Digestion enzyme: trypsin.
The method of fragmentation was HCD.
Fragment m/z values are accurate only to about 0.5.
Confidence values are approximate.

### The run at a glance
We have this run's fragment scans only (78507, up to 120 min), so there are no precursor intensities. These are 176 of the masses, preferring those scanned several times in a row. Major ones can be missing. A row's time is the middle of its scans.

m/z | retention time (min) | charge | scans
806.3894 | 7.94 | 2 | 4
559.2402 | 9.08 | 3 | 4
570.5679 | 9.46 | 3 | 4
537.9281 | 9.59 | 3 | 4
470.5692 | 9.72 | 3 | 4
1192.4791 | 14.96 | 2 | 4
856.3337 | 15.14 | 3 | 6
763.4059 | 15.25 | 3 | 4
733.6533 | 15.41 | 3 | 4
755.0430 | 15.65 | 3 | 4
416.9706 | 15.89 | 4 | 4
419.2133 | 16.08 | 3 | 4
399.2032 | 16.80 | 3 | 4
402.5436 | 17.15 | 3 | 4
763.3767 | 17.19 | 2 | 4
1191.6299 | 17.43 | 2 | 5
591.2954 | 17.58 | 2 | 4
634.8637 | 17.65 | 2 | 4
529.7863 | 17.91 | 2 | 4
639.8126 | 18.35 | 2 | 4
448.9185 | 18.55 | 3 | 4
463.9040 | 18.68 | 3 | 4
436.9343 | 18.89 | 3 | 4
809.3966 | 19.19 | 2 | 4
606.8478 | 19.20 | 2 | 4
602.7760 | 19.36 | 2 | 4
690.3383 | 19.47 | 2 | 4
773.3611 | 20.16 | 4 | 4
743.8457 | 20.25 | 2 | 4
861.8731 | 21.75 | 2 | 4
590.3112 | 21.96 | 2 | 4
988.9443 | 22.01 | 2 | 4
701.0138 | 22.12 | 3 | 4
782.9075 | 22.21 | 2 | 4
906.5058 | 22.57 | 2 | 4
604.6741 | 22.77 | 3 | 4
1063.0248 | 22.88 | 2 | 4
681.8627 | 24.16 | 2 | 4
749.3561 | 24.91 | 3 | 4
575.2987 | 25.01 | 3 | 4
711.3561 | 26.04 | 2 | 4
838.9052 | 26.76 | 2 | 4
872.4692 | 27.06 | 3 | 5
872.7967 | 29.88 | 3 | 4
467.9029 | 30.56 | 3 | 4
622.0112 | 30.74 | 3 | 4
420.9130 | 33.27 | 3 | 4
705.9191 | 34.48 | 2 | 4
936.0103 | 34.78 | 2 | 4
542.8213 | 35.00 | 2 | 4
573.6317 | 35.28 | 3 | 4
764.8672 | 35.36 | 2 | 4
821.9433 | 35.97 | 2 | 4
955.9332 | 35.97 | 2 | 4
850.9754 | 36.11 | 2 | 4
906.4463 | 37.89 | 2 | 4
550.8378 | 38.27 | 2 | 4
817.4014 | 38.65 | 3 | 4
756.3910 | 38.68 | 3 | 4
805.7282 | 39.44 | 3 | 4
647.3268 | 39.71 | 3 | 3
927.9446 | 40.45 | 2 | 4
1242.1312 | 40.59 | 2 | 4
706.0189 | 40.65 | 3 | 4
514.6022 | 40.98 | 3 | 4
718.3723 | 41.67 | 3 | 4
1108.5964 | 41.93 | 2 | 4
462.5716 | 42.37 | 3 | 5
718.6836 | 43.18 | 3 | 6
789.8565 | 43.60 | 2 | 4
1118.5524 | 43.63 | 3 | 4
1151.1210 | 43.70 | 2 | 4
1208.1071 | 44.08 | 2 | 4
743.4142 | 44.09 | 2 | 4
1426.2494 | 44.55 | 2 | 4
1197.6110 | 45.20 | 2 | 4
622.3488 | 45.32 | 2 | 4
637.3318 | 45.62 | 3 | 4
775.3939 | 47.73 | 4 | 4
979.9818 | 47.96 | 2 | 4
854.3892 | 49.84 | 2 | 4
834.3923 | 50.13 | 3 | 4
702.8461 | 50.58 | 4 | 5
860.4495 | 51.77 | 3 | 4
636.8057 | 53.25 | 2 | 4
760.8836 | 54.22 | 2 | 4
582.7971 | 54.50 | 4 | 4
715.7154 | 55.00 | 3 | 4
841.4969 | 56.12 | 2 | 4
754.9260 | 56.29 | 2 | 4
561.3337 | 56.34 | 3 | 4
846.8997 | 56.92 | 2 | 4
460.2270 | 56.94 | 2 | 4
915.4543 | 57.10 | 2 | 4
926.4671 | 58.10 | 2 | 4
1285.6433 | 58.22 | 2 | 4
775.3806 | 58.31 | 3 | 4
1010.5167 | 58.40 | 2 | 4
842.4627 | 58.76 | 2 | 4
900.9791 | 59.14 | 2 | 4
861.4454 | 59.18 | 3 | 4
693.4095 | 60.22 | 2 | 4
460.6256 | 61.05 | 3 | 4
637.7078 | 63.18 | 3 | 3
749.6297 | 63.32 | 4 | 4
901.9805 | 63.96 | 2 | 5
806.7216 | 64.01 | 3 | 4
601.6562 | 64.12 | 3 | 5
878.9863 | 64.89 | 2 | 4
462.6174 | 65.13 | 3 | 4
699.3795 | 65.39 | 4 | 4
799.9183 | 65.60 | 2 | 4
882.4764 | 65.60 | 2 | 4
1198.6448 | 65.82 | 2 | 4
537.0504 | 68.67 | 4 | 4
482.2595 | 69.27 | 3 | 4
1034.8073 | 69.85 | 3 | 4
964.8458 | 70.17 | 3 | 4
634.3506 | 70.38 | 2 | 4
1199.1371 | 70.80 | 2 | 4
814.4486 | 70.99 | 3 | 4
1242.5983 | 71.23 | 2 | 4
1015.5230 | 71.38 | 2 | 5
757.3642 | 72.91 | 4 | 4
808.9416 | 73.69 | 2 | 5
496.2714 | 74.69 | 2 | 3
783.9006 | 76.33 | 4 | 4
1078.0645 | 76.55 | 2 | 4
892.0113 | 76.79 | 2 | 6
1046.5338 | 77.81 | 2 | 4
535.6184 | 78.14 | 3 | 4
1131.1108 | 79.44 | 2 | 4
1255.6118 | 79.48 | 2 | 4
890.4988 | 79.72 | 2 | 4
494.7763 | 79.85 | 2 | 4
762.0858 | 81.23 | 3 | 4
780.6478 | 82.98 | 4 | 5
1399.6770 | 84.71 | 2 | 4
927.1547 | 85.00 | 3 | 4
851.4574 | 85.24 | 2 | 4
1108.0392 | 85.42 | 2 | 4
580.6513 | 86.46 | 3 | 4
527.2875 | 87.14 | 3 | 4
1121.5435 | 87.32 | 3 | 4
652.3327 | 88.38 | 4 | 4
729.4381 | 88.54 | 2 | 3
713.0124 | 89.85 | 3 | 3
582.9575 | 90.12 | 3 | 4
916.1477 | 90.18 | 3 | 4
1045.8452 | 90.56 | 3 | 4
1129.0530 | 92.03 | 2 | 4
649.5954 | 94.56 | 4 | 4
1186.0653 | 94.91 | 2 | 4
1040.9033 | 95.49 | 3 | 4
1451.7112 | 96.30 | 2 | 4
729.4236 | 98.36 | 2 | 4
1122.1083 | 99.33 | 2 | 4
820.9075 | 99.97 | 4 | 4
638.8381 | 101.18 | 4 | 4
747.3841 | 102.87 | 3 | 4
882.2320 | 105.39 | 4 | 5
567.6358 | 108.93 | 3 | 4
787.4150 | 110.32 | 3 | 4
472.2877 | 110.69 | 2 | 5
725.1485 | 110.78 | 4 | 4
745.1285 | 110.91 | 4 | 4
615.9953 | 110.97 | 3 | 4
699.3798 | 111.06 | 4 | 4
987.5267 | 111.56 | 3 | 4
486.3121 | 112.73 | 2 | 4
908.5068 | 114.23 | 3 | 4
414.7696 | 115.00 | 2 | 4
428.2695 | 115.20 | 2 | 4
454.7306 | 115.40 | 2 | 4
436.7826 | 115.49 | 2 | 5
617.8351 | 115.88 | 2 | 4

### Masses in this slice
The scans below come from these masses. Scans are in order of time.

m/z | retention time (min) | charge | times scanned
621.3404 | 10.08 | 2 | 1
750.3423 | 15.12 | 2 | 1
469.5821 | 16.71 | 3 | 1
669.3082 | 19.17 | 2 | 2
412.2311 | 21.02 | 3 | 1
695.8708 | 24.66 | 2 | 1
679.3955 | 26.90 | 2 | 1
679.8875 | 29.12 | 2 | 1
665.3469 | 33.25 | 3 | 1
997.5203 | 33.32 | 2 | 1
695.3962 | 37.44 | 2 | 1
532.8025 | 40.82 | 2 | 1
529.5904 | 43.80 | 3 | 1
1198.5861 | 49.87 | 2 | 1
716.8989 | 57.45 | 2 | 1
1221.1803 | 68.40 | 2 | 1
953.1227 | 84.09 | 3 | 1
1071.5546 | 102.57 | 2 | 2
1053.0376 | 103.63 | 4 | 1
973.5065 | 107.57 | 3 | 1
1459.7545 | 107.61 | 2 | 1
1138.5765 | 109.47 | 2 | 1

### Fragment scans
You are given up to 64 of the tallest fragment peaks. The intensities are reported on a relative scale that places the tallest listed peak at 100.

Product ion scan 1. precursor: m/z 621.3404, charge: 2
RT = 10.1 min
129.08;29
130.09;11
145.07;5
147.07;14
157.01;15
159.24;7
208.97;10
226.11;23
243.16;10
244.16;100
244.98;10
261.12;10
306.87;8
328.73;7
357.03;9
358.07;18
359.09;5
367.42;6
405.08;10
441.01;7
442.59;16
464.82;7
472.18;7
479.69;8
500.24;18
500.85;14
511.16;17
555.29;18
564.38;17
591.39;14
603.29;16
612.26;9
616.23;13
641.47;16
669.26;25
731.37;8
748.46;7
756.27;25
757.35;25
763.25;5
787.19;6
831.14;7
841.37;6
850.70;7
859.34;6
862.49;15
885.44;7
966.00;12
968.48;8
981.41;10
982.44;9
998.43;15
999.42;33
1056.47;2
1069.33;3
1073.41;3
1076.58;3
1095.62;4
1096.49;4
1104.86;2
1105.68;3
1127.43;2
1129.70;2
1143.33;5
Interpretation: LEDKSASPGLPK
How sure: 99%
Labelled peaks:
y1 +K	147.07
y2 +P	244.16
y5 +PGL	511.16
y7 +AS	669.26
y8 +S	756.27
y9^2 +K	442.59
y10 +D	999.42
y10^2	500.24
b2 +LE	243.16
b3 +D	358.07
b7	731.37
b9 +PG	885.44
b10 +L	998.43
b11 +P	1095.62
y1-H2O	129.08
y2-H2O	226.11
b5-H2O	555.29
a6	616.23
y3 or b7-H2O^2	357.03
b10-NH3 or y10-H2O	981.41
precursor-H2O^2	612.26
b3 M+1	359.09

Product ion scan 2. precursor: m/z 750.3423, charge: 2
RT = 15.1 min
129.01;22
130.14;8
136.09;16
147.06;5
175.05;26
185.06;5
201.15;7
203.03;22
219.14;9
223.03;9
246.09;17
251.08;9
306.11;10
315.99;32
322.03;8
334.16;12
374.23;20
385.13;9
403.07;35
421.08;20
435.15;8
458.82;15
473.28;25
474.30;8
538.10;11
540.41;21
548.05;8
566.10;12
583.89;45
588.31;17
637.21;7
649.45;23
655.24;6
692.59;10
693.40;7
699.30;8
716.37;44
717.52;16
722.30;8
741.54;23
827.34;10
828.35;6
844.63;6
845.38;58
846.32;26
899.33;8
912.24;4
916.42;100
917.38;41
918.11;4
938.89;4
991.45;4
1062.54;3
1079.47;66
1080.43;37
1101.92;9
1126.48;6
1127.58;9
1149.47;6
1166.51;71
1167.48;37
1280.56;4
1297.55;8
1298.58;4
Interpretation: DSMSYAEQDVKAR
How sure: 99%
Labelled peaks:
y2 +AR	246.09
y3 +K	374.23
y4 +V	473.28
y5 +D	588.31
y6 +Q	716.37
y7 +E	845.38
y8 +A	916.42
y8^2	458.82
y9 +Y	1079.47
y9^2	540.41
y10 +S	1166.51
y10^2	583.89
y11 +M	1297.55
y11^2	649.45
b2 +DS	203.03
b3 +M	334.16
b4 +S	421.08
b6 +YA	655.24
b8 +EQ	912.24
b10 +DV	1126.48
y6-NH3	699.30
y7-H2O	827.34
y8-NH3	899.33
y9-NH3	1062.54
y10-NH3	1149.47
y11-NH3	1280.56
b2-H2O	185.06
b3-H2O	315.99
b4-H2O	403.07
b5-H2O	566.10
b6-H2O	637.21
a3	306.11
y1 or a2	175.05
precursor-H2O^2	741.54
Imm-Y	136.09
y4 M+1	474.30
y6 M+1	717.52
y7 M+1	846.32
y8 M+1	917.38
y9 M+1	1080.43
y10 M+1	1167.48
y11 M+1	1298.58

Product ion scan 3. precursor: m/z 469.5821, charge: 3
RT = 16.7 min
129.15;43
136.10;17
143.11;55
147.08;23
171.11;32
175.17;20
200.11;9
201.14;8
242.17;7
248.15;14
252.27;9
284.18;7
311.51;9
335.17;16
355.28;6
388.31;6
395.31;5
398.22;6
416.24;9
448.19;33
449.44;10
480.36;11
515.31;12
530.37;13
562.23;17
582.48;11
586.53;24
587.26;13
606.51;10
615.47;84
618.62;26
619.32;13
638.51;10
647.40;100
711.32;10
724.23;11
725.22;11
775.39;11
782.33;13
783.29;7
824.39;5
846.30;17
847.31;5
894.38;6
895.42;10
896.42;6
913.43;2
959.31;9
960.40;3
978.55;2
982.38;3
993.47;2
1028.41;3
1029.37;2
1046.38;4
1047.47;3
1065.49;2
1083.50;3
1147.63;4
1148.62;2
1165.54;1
Interpretation: LGLM[Oxidation]REQDISTK
How sure: 99%
Labelled peaks:
y1 +K	147.08
y2 +T	248.15
y3 +S	335.17
y4 +I	448.19
y9^2	562.23
y10^2 +L	618.62
y11^2 +G	647.40
b2 +LG	171.11
b3 +L	284.18
b5 +M[Oxidation]R	587.26
b8 +EQD	959.31
b8^2	480.36
y1-H2O	129.15
y11-H2O^2	638.51
a2	143.11
b8 M+1	960.40

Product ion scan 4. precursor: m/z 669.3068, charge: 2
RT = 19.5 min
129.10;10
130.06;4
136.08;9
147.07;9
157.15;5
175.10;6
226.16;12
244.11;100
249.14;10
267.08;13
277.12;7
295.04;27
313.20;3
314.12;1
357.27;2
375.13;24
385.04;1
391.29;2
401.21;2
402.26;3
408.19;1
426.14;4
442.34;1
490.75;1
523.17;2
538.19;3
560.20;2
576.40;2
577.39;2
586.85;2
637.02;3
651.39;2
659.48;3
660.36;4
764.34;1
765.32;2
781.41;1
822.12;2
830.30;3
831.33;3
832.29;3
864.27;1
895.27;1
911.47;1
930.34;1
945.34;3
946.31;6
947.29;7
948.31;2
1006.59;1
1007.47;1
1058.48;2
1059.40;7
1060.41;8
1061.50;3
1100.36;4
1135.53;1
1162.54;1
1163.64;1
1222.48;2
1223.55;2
Interpretation: none found

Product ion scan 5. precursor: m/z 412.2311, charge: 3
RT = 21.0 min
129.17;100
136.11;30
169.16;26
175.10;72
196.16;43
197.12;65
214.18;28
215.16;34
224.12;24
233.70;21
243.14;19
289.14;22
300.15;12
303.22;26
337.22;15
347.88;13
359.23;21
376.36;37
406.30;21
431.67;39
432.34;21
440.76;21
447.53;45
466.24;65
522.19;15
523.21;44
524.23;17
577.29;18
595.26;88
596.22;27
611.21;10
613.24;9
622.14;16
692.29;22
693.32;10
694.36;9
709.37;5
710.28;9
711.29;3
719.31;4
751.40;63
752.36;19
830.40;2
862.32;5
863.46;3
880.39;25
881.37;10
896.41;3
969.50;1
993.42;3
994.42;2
Interpretation: QILEGVEYKR
How sure: 99%
Labelled peaks:
y1 +R	175.10
y2 +K	303.22
y3 +Y	466.24
y3^2	233.70
y4 +E	595.26
y5^2 +V	347.88
y6 +G	751.40
y6^2	376.36
y7 +E	880.39
y7^2	440.76
y8 +L	993.42
y4-H2O	577.29
y7-H2O	862.32
b2-H2O	224.12
b3-H2O	337.22
a2	214.18
precursor-H2O^3	406.30
Imm-Y	136.11
y4 M+1	596.22
y6 M+1	752.36
y7-H2O M+1	863.46
y7 M+1	881.37
y8 M+1	994.42

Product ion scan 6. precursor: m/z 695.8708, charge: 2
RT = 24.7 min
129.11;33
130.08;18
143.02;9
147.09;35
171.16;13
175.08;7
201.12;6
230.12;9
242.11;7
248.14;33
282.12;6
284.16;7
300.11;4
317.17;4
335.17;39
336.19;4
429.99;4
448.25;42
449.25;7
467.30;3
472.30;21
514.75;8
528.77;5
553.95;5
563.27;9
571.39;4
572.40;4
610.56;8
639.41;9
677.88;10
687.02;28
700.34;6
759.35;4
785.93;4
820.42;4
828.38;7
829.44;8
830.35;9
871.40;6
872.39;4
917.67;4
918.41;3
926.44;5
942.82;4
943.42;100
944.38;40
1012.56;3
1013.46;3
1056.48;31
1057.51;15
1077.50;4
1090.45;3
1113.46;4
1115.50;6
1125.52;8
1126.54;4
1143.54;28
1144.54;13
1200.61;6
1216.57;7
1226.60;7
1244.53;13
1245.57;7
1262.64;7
Compared with scan 3, this peptide measures about 16.00 Da lighter. The peaks in common include scan 3's b2, b3, y1, y2, y3 and y4. Shifted by that mass, divided by the ion's charge: scan 3's b5 to 571.39, b8 to 943.42, b8^2 to 472.30, y11^2 to 639.41.
Interpretation: LGLMREQDISTK
How sure: 99%
Labelled peaks:
y1 +K	147.09
y2 +T	248.14
y3 +S	335.17
y4 +I	448.25
y5 +D	563.27
y7 +EQ	820.42
y11^2	639.41
b2 +LG	171.16
b3 +L	284.16
b5 +MR	571.39
b6 +E	700.34
b7 +Q	828.38
b8 +D	943.42
b8^2	472.30
b9 +I	1056.48
b10 +S	1143.54
b11 +T	1244.53
y1-H2O	129.11
y2-H2O	230.12
y3-H2O	317.17
y9-NH3	1090.45
b8-NH3	926.44
b10-H2O	1125.52
b11-H2O	1226.60
a2	143.02
a11	1216.57
precursor-H2O^2	687.02
y4 M+1	449.25
b8 M+1	944.38
b9 M+1	1057.51
b10 M+1	1144.54
b11 M+1	1245.57

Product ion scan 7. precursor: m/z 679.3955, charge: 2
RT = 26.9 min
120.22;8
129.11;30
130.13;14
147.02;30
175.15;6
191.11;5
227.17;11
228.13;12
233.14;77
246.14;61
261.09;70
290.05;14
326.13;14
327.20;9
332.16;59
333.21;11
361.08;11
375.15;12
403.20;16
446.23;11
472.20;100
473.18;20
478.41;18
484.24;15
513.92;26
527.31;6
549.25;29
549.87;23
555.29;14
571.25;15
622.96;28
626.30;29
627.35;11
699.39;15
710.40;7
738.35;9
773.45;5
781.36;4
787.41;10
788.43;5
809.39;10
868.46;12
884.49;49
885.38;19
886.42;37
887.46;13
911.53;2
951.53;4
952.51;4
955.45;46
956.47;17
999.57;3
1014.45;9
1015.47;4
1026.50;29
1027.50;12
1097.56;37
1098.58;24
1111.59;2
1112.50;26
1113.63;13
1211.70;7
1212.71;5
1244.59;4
Interpretation: LFAAAGQKVPEVK
How sure: 99%
Labelled peaks:
y1 +K	147.02
y2 +V	246.14
y3 +E	375.15
y4 +P	472.20
y5 +V	571.25
y6 +K	699.39
y8 +GQ	884.49
y9 +A	955.45
y9^2	478.41
y10 +A	1026.50
y10^2	513.92
y11 +A	1097.56
y11^2	549.25
y12 +F	1244.59
y12^2	622.96
b2 +LF	261.09
b3 +A	332.16
b4 +A	403.20
b8	787.41
b9 +V	886.42
b11 +PE	1112.50
b12 +V	1211.70
y1-H2O	129.11
y2-H2O	228.13
y7-H2O	809.39
b9-H2O	868.46
a2	233.14
a5	446.23
y4 M+1	473.18
b8 M+1	788.43
y8 M+1	885.38
b9 M+1	887.46
y9 M+1	956.47
y10 M+1	1027.50
y11 M+1	1098.58
b11 M+1	1113.63
b12 M+1	1212.71

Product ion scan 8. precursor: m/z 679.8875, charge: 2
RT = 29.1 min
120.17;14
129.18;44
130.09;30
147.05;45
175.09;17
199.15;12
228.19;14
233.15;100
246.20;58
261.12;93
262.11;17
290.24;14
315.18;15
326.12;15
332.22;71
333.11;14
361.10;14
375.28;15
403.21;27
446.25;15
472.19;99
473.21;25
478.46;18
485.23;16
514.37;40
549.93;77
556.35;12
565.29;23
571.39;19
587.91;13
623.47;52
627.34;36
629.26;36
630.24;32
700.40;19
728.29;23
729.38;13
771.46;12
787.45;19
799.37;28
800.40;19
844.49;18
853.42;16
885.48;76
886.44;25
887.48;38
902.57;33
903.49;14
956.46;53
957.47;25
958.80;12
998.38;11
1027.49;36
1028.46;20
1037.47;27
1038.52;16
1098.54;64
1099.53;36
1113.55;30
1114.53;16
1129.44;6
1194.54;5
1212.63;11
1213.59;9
Compared with scan 7, the neutral mass is about 0.98 Da heavier. The peaks in common include that scan's b3, b4, y1, y2, y3, y4, y5 and y10^2.
Interpretation: LFAAAGQ[Deamidated]KVPEVK
How sure: 90%
Labelled peaks:
y1 +K	147.05
y2 +V	246.20
y3 +E	375.28
y4 +P	472.19
y5 +V	571.39
y8 +GQ[Deamidated]K	885.48
y9 +A	956.46
y10 +A	1027.49
y10^2	514.37
y11 +A	1098.54
y11^2	549.93
y12^2 +F	623.47
b2 +LF	261.12
b3 +A	332.22
b4 +A	403.21
b9	887.48
b11 +PE	1113.55
b12 +V	1212.63
y2-H2O	228.19
b8-NH3	771.46
b12-H2O	1194.54
a2	233.15
a5	446.25
Imm-F	120.17
y4 M+1	473.21
y8 M+1	886.44
y9 M+1	957.47
y10 M+1	1028.46
y11 M+1	1099.53
b11 M+1	1114.53
b12 M+1	1213.59

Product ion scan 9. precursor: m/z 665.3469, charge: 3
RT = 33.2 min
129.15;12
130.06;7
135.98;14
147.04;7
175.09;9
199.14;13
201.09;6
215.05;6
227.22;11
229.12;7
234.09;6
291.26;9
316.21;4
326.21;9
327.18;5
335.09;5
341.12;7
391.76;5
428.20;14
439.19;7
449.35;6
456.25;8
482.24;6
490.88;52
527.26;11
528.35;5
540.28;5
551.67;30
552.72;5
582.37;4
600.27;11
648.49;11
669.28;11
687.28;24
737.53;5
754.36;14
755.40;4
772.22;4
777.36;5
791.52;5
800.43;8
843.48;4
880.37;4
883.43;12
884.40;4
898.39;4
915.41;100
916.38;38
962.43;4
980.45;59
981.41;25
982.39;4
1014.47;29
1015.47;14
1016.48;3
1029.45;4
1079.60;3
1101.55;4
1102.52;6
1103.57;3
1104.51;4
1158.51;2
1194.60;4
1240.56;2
Interpretation: RGIEGSSLDVPENIVHSGK
How sure: 99%
Labelled peaks:
y1 +K	147.04
y3 +SG	291.26
y4 +H	428.20
y5 +V	527.26
y7 +NI	754.36
y8 +E	883.43
y9 +P	980.45
y9^2	490.88
y10 +V	1079.60
y10^2	540.28
y11 +D	1194.60
b4	456.25
b6 +GS	600.27
b7 +S	687.28
b8 +L	800.43
b9 +D	915.41
b10 +V	1014.47
b12 +PE	1240.56
y9-H2O	962.43
b4-NH3	439.19
b9-NH3	898.39
b16-H2O^2	843.48
a1 or y1-H2O	129.15
y5 M+1	528.35
y7 M+1	755.40
y8 M+1	884.40
b9 M+1	916.38
y9 M+1	981.41
b10 M+1	1015.47

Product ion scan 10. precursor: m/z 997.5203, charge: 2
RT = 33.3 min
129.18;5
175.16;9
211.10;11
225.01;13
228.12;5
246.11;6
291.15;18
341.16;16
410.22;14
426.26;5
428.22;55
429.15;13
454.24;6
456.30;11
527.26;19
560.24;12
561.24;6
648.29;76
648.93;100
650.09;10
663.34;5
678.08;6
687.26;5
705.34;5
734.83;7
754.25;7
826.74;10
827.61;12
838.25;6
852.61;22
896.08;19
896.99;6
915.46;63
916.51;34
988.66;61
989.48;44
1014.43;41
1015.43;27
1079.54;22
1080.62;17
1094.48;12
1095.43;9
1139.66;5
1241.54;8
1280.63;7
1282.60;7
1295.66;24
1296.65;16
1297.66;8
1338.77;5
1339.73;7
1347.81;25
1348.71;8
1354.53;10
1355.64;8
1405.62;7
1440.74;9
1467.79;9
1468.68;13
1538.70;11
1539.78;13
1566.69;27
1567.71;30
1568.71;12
The same neutral mass as scan 9, in a different charge state and at about the same time. The peaks in common include that scan's b7, b9, b10, y3, y4, y5, y7 and y10.
Interpretation: RGIEGSSLDVPENIVHSGK
How sure: 99%
Labelled peaks:
y3 +SGK	291.15
y4 +H	428.22
y5 +V	527.26
y7 +NI	754.25
y10 +VPE	1079.54
y15	1538.70
b4	456.30
b7 +GSS	687.26
b9 +LD	915.46
b10 +V	1014.43
b13 +PEN	1354.53
b14 +I	1467.79
b15 +V	1566.69
b16^2 +H	852.61
b17^2 +S	896.08
y4-H2O	410.22
b11-NH3	1094.48
precursor-H2O^2	988.66
y4 M+1	429.15
b9 M+1	916.51
b10 M+1	1015.43
y10 M+1	1080.62
b11-NH3 M+1	1095.43
b13 M+1	1355.64
y15 M+1	1539.78
b15 M+1	1567.71

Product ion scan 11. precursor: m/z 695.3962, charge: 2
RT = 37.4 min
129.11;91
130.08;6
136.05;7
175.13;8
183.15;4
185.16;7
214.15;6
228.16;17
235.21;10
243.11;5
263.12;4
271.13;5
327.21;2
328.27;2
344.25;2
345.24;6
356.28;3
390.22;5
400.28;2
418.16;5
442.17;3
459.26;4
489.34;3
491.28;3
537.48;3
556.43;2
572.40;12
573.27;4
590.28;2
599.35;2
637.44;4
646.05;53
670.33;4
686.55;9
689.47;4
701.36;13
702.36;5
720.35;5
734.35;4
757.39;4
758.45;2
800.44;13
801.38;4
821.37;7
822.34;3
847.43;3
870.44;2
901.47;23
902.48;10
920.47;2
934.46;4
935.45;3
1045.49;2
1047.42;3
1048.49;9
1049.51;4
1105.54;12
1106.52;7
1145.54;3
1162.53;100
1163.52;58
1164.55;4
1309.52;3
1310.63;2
Interpretation: VKGGFTVELNGIR
How sure: 99%
Labelled peaks:
y1 +R	175.13
y3 +GI	345.24
y4 +N	459.26
y5 +L	572.40
y6 +E	701.36
y7 +V	800.44
y8 +T	901.47
y9 +F	1048.49
y10 +G	1105.54
y11 +G	1162.53
y12^2 +K	646.05
b2 +VK	228.16
b5 +GGF	489.34
b6 +T	590.28
b7 +V	689.47
b10 +ELN	1045.49
y2-NH3	271.13
y3-H2O	327.21
y3-NH3	328.27
y4-NH3	442.17
y11-NH3	1145.54
precursor-H2O^2	686.55
y6 M+1	702.36
y8 M+1	902.48
y9 M+1	1049.51
y10 M+1	1106.52
y11 M+1	1163.52

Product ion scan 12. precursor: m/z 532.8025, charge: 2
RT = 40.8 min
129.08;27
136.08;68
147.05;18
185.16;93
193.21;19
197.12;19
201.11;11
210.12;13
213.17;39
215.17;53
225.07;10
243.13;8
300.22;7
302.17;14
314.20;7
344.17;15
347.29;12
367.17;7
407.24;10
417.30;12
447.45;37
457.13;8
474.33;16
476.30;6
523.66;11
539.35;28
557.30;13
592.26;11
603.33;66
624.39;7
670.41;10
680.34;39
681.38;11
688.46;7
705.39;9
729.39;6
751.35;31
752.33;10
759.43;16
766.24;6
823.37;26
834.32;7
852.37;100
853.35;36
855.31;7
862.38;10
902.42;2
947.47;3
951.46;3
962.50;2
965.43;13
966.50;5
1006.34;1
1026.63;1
Interpretation: VLTAFGESIK
How sure: 99%
Labelled peaks:
y1 +K	147.05
y3 +SI	347.29
y4 +E	476.30
y6 +FG	680.34
y7 +A	751.35
y8 +T	852.37
y9 +L	965.43
b2 +VL	213.17
b3 +T	314.20
y1-H2O	129.08
y2-NH3	243.13
y8-H2O	834.32
y9-H2O	947.47
y9-H2O^2	474.33
b4-H2O	367.17
a2	185.16
precursor-H2O^2	523.66
y6 M+1	681.38
y7 M+1	752.33
y8 M+1	853.35
y9 M+1	966.50

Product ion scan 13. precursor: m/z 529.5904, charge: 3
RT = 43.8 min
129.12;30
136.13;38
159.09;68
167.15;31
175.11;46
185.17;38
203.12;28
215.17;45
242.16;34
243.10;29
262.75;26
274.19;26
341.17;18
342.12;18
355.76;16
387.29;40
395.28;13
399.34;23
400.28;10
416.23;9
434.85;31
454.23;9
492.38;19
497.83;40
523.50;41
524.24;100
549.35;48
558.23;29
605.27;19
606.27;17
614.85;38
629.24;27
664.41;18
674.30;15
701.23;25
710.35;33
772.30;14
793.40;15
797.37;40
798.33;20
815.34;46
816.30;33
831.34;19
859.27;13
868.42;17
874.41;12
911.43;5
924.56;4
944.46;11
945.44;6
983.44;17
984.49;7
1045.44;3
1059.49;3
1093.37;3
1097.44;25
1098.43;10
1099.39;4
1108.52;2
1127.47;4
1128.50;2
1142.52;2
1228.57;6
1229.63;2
Interpretation: QMVMNDASWHLVR
How sure: 99%
Labelled peaks:
y1 +R	175.11
y2 +V	274.19
y3 +L	387.29
y4 +H	524.24
y4^2	262.75
y5 +W	710.35
y5^2	355.76
y6 +S	797.37
y6^2	399.34
y7 +A	868.42
y7^2	434.85
y8 +D	983.44
y8^2	492.38
y9 +N	1097.44
y9^2	549.35
y10 +M	1228.57
y10^2	614.85
y11^2 +V	664.41
b3-H2O	341.17
b6-H2O	701.23
b7-H2O	772.30
b8-H2O	859.27
b9-H2O	1045.44
Imm-W	159.09
y6 M+1	798.33
y8 M+1	984.49
y9 M+1	1098.43
y10 M+1	1229.63

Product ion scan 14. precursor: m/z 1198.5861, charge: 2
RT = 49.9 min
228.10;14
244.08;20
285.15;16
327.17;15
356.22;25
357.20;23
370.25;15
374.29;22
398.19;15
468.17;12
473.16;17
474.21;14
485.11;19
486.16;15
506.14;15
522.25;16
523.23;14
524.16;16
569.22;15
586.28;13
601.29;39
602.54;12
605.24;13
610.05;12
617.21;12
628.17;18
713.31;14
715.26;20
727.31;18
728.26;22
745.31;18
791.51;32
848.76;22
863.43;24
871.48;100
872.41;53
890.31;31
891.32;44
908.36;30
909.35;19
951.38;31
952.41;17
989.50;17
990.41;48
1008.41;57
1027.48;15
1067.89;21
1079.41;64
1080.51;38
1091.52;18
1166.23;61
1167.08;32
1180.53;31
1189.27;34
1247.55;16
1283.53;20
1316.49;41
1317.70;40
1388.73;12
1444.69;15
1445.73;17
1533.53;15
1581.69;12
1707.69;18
Interpretation: LAGEGEAGEHGAPAGDLYVQVQVK selected as M+1
How sure: 35%
Alternatives: something else (prob. 65%)
Labelled peaks:
y3 +QVK	374.29
y4 +V	473.16
y5 +Q	601.29
y7 +YV	863.43
y9 +DL	1091.52
y12 +PAG	1316.49
y14 +GA	1444.69
y15 +H	1581.69
y15^2	791.51
b7	628.17
b10 +GEH	951.38
b11 +G	1008.41
b12 +A	1079.41
b14 +PA	1247.55
y2-H2O	228.10
y3-H2O	356.22
b11-H2O	990.41
precursor-H2O^2	1189.27
b10 M+1	952.41
b12 M+1	1080.51

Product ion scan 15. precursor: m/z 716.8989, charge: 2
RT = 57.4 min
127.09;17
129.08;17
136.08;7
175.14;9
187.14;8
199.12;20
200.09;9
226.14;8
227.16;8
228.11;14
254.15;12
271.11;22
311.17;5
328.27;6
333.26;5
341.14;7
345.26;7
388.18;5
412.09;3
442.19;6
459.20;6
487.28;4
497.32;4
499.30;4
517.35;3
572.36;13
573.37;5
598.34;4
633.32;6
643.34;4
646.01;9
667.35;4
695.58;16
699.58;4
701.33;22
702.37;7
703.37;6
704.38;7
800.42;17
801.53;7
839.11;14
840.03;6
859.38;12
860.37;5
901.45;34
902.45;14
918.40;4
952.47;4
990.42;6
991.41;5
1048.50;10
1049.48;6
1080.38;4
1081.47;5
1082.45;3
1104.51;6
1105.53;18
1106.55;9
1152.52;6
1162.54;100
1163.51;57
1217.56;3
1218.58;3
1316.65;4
Against scan 11, this peptide measures about 43.01 Da heavier. Shared peaks include scan 11's y4, y5, y6, y7, y8, y9, y10 and y11. Shifted by that mass, divided by the ion's charge: scan 11's b2 to 271.11, b6 to 633.32, y12^2 to 667.35.
Interpretation: VK[Carbamyl]GGFTVELNGIR
How sure: 75%
Alternatives: [Carbamyl]-VKGGFTVELNGIR (prob. 15%)
Labelled peaks under the best match:
y1 +R	175.14
y3 +GI	345.26
y4 +N	459.20
y5 +L	572.36
y6 +E	701.33
y7 +V	800.42
y8 +T	901.45
y9 +F	1048.50
y10 +G	1105.53
y11 +G	1162.54
y12^2 +K[Carbamyl]	667.35
b2 +VK[Carbamyl]	271.11
b6	633.32
y12-NH3	1316.65
b2-NH3	254.15
b3-NH3	311.17
a7	704.38
y5 M+1	573.37
y6 M+1	702.37
y7 M+1	801.53
y8 M+1	902.45
y9 M+1	1049.48
y10 M+1	1106.55
y11 M+1	1163.51

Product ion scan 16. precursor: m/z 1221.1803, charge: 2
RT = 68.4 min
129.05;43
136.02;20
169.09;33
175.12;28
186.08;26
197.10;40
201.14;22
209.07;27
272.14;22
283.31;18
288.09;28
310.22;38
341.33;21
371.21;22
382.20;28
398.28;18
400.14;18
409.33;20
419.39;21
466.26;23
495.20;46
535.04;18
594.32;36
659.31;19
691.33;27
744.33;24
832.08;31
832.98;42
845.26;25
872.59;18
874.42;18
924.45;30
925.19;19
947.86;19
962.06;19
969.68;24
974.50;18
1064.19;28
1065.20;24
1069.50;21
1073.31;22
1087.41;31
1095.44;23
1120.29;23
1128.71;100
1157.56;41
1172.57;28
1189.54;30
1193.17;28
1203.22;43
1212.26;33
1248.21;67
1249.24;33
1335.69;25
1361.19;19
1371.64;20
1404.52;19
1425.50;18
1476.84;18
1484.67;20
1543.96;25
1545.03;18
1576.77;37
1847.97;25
Interpretation: GQPVLVGTISIEKSELVSNELTK
How sure: 90%
Labelled peaks:
y6	691.33
y14	1576.77
y17 +GTI	1847.97
y17^2	924.45
y18^2 +V	974.50
y21^2 +PVL	1128.71
b2 +GQ	186.08
b4 +PV	382.20
b5 +L	495.20
b6 +V	594.32
y1-H2O	129.05
b2-NH3	169.09
precursor-H2O^2	1212.26

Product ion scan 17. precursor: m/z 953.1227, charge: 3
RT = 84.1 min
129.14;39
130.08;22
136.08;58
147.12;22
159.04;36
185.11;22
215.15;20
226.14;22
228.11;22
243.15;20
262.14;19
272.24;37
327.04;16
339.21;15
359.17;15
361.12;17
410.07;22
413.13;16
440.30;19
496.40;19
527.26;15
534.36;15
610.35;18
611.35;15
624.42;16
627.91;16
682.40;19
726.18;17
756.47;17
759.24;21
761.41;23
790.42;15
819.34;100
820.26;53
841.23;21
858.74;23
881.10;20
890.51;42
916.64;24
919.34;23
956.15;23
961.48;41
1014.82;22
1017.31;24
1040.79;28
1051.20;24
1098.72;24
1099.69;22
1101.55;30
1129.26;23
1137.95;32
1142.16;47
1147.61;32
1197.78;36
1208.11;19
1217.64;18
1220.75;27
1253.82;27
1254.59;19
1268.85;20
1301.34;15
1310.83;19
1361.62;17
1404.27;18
Interpretation: no confident match

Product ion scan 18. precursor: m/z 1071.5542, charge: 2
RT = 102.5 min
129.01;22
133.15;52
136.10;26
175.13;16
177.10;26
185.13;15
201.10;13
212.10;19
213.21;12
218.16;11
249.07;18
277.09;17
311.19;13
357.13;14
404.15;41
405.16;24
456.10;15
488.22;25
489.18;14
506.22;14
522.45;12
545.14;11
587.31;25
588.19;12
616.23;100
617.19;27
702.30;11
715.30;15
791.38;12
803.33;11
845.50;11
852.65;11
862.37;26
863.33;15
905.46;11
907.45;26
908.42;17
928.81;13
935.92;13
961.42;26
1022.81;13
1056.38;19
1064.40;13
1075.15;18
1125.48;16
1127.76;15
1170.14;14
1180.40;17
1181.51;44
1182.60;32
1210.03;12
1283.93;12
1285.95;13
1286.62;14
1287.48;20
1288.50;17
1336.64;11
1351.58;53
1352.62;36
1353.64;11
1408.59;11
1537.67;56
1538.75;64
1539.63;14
Interpretation: no peptide assigned

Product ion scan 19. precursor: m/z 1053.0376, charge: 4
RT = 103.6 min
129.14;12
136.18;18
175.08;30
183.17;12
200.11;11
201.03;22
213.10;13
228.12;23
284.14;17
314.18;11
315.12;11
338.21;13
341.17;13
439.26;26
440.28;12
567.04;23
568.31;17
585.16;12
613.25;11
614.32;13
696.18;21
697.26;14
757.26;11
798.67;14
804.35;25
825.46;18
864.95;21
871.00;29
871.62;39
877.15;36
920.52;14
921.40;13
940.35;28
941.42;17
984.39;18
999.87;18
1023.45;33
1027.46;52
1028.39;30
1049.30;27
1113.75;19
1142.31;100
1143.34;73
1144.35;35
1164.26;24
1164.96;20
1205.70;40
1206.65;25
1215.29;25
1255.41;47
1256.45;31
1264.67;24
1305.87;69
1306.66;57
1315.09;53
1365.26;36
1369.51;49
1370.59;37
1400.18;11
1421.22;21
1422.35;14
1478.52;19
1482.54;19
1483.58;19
Interpretation: LSNAQVIDVTKMPNN[Deamidated]GRVIFGATVTVLNLDSDEEQTYR
How sure: 45%
Alternatives: LSNAQ[Deamidated]VIDVTKMPNNGRVIFGATVTVLNLDSDEEQTYR (prob. 15%); LSNAQVIDVTKMPN[Deamidated]NGRVIFGATVTVLNLDSDEEQTYR (prob. 10%); LSN[Deamidated]AQVIDVTKMPNNGRVIFGATVTVLNLDSDEEQTYR (prob. 10%); something else (prob. 20%)
Labelled peaks under the best match:
y1 +R	175.08
y2 +Y	338.21
y3 +T	439.26
y4 +Q	567.04
y4^2	284.14
y5 +E	696.18
y6 +E	825.46
y7 +D	940.35
y8 +S	1027.46
y9 +D	1142.31
y10 +L	1255.41
y11 +N	1369.51
y12 +L	1482.54
b2 +LS	201.03
b3 +N	315.12
b6 +AQV	613.25
b17^2	920.52
b22^2	1164.26
b24^2 +TV	1264.67
b25^2 +T	1315.09
b25^3	877.15
b27^2 +VL	1421.22
b2-H2O	183.17
b23-H2O^2	1205.70
b25-H2O^2	1305.87
b11^2 or a6	585.16
b29^3 or b10-H2O	1023.45
Imm-Y	136.18
y7 M+1	941.42
y8 M+1	1028.39
y9 M+1	1143.34
y10 M+1	1256.45
y11 M+1	1370.59

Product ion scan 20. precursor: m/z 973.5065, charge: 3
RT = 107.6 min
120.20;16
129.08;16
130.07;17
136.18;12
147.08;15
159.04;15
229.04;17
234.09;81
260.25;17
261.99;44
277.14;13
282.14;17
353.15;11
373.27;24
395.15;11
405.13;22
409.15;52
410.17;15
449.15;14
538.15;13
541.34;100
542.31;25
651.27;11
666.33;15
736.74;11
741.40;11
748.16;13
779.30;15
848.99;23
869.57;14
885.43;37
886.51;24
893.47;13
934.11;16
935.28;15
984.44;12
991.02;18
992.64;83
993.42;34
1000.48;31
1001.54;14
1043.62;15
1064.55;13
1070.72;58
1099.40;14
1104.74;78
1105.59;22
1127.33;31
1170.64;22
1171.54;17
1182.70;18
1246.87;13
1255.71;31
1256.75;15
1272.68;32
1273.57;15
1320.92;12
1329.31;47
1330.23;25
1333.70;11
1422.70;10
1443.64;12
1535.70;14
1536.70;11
Interpretation: NFFEQLGVPTHLSDYGLDGSSIPALLK
How sure: 99%
Labelled peaks:
y1 +K	147.08
y2 +L	260.25
y3 +L	373.27
y5 +PA	541.34
y7 +SI	741.40
y9 +GS	885.43
y10 +D	1000.48
y12 +GL	1170.64
y13 +Y	1333.70
y15 +SD	1535.70
y17^2 +HL	893.47
y19^2 +PT	992.64
y21^2 +GV	1070.72
y22^2 +L	1127.33
y24^2 +EQ	1255.71
y25^2 +F	1329.31
b2 +NF	261.99
b3 +F	409.15
b4 +E	538.15
b5 +Q	666.33
b6 +L	779.30
y1-H2O	129.08
y1-NH3	130.07
a2	234.09
Imm-Y	136.18
b3 M+1	410.17
y5 M+1	542.31
y9 M+1	886.51
y10 M+1	1001.54
y12 M+1	1171.54
y15 M+1	1536.70

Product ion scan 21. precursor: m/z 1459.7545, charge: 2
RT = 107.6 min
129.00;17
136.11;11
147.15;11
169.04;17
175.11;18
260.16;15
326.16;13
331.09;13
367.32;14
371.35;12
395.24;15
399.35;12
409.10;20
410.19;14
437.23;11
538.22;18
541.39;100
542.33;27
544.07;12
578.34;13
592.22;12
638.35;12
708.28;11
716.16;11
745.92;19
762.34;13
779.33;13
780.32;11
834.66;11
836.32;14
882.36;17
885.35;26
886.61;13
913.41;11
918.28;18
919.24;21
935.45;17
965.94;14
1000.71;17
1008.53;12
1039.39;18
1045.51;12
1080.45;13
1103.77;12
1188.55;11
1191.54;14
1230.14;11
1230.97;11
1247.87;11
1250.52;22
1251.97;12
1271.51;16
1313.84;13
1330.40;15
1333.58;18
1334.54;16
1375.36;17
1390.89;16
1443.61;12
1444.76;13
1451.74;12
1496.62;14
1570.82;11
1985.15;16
Same neutral mass as scan 20, at another charge and at about the same time. Shared peaks include that scan's b4, b6, y1, y2, y5, y9, y10 and y13.
Interpretation: NFFEQLGVPTHLSDYGLDGSSIPALLK
How sure: 90%
Labelled peaks:
y1 +K	147.15
y2 +L	260.16
y5 +PAL	541.39
y9	885.35
y10 +D	1000.71
y13 +YGL	1333.58
b3 +NFF	409.10
b4 +E	538.22
b6 +QL	779.33
b7 +G	836.32
b8 +V	935.45
b25^2	1330.40
y1-H2O	129.00
b6-NH3	762.34
b8-NH3	918.28
a5	638.35
Imm-Y	136.11
y5 M+1	542.33
y13 M+1	1334.54

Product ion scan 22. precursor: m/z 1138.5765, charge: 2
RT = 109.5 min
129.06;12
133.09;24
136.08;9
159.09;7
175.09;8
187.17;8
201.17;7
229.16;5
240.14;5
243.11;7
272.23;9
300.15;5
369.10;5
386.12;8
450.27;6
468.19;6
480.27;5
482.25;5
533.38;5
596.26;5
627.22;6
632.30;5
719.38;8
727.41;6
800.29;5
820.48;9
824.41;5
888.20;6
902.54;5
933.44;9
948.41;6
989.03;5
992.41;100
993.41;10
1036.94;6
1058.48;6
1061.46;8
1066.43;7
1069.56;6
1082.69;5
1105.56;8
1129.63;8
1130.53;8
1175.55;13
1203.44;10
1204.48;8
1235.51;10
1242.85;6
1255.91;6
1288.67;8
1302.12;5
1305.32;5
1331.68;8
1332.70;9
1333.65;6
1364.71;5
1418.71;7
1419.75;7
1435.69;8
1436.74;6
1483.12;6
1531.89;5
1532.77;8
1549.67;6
Interpretation: [Gln->pyro-Glu]-QKEVQMNFLNQLTSVFNPR
How sure: 99%
Labelled peaks:
y1 +R	175.09
y2 +P	272.23
y3 +N	386.12
y4 +F	533.38
y5 +V	632.30
y6 +S	719.38
y7 +T	820.48
y8 +L	933.44
y9 +Q	1061.46
y10 +N	1175.55
y11 +L	1288.67
y12 +F	1435.69
y13 +N	1549.67
b2 +[Gln->pyro-Glu]-QK	240.14
b4 +EV	468.19
b5 +Q	596.26
b6 +M	727.41
y12-NH3	1418.71
y13-H2O	1531.89
y13-NH3	1532.77
b4-H2O	450.27
b7-NH3	824.41
precursor-H2O^2	1129.63
y12-NH3 M+1	1419.75
y12 M+1	1436.74

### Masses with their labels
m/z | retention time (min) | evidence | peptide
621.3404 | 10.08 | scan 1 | LEDKSASPGLPK
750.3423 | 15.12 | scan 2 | DSMSYAEQDVKAR
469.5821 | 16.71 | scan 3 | LGLM[Oxidation]REQDISTK
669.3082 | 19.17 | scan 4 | unlabelled
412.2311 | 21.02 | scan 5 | QILEGVEYKR
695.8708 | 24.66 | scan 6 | LGLMREQDISTK
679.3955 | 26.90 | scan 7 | LFAAAGQKVPEVK
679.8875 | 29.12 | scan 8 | LFAAAGQ[Deamidated]KVPEVK
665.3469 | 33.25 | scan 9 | RGIEGSSLDVPENIVHSGK
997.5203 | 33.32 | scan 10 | RGIEGSSLDVPENIVHSGK
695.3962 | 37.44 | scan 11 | VKGGFTVELNGIR
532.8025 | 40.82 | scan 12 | VLTAFGESIK
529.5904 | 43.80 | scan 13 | QMVMNDASWHLVR
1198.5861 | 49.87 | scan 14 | LAGEGEAGEHGAPAGDLYVQVQVK selected as M+1 (only a guess)
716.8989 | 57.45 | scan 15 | VK[Carbamyl]GGFTVELNGIR (site uncertain)
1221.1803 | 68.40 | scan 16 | GQPVLVGTISIEKSELVSNELTK
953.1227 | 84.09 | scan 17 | unlabelled
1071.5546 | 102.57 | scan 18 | unlabelled
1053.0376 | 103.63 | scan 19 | LSNAQVIDVTKMPNN[Deamidated]GRVIFGATVTVLNLDSDEEQTYR (only a guess)
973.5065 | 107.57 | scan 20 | NFFEQLGVPTHLSDYGLDGSSIPALLK
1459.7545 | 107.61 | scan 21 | NFFEQLGVPTHLSDYGLDGSSIPALLK
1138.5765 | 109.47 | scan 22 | [Gln->pyro-Glu]-QKEVQMNFLNQLTSVFNPR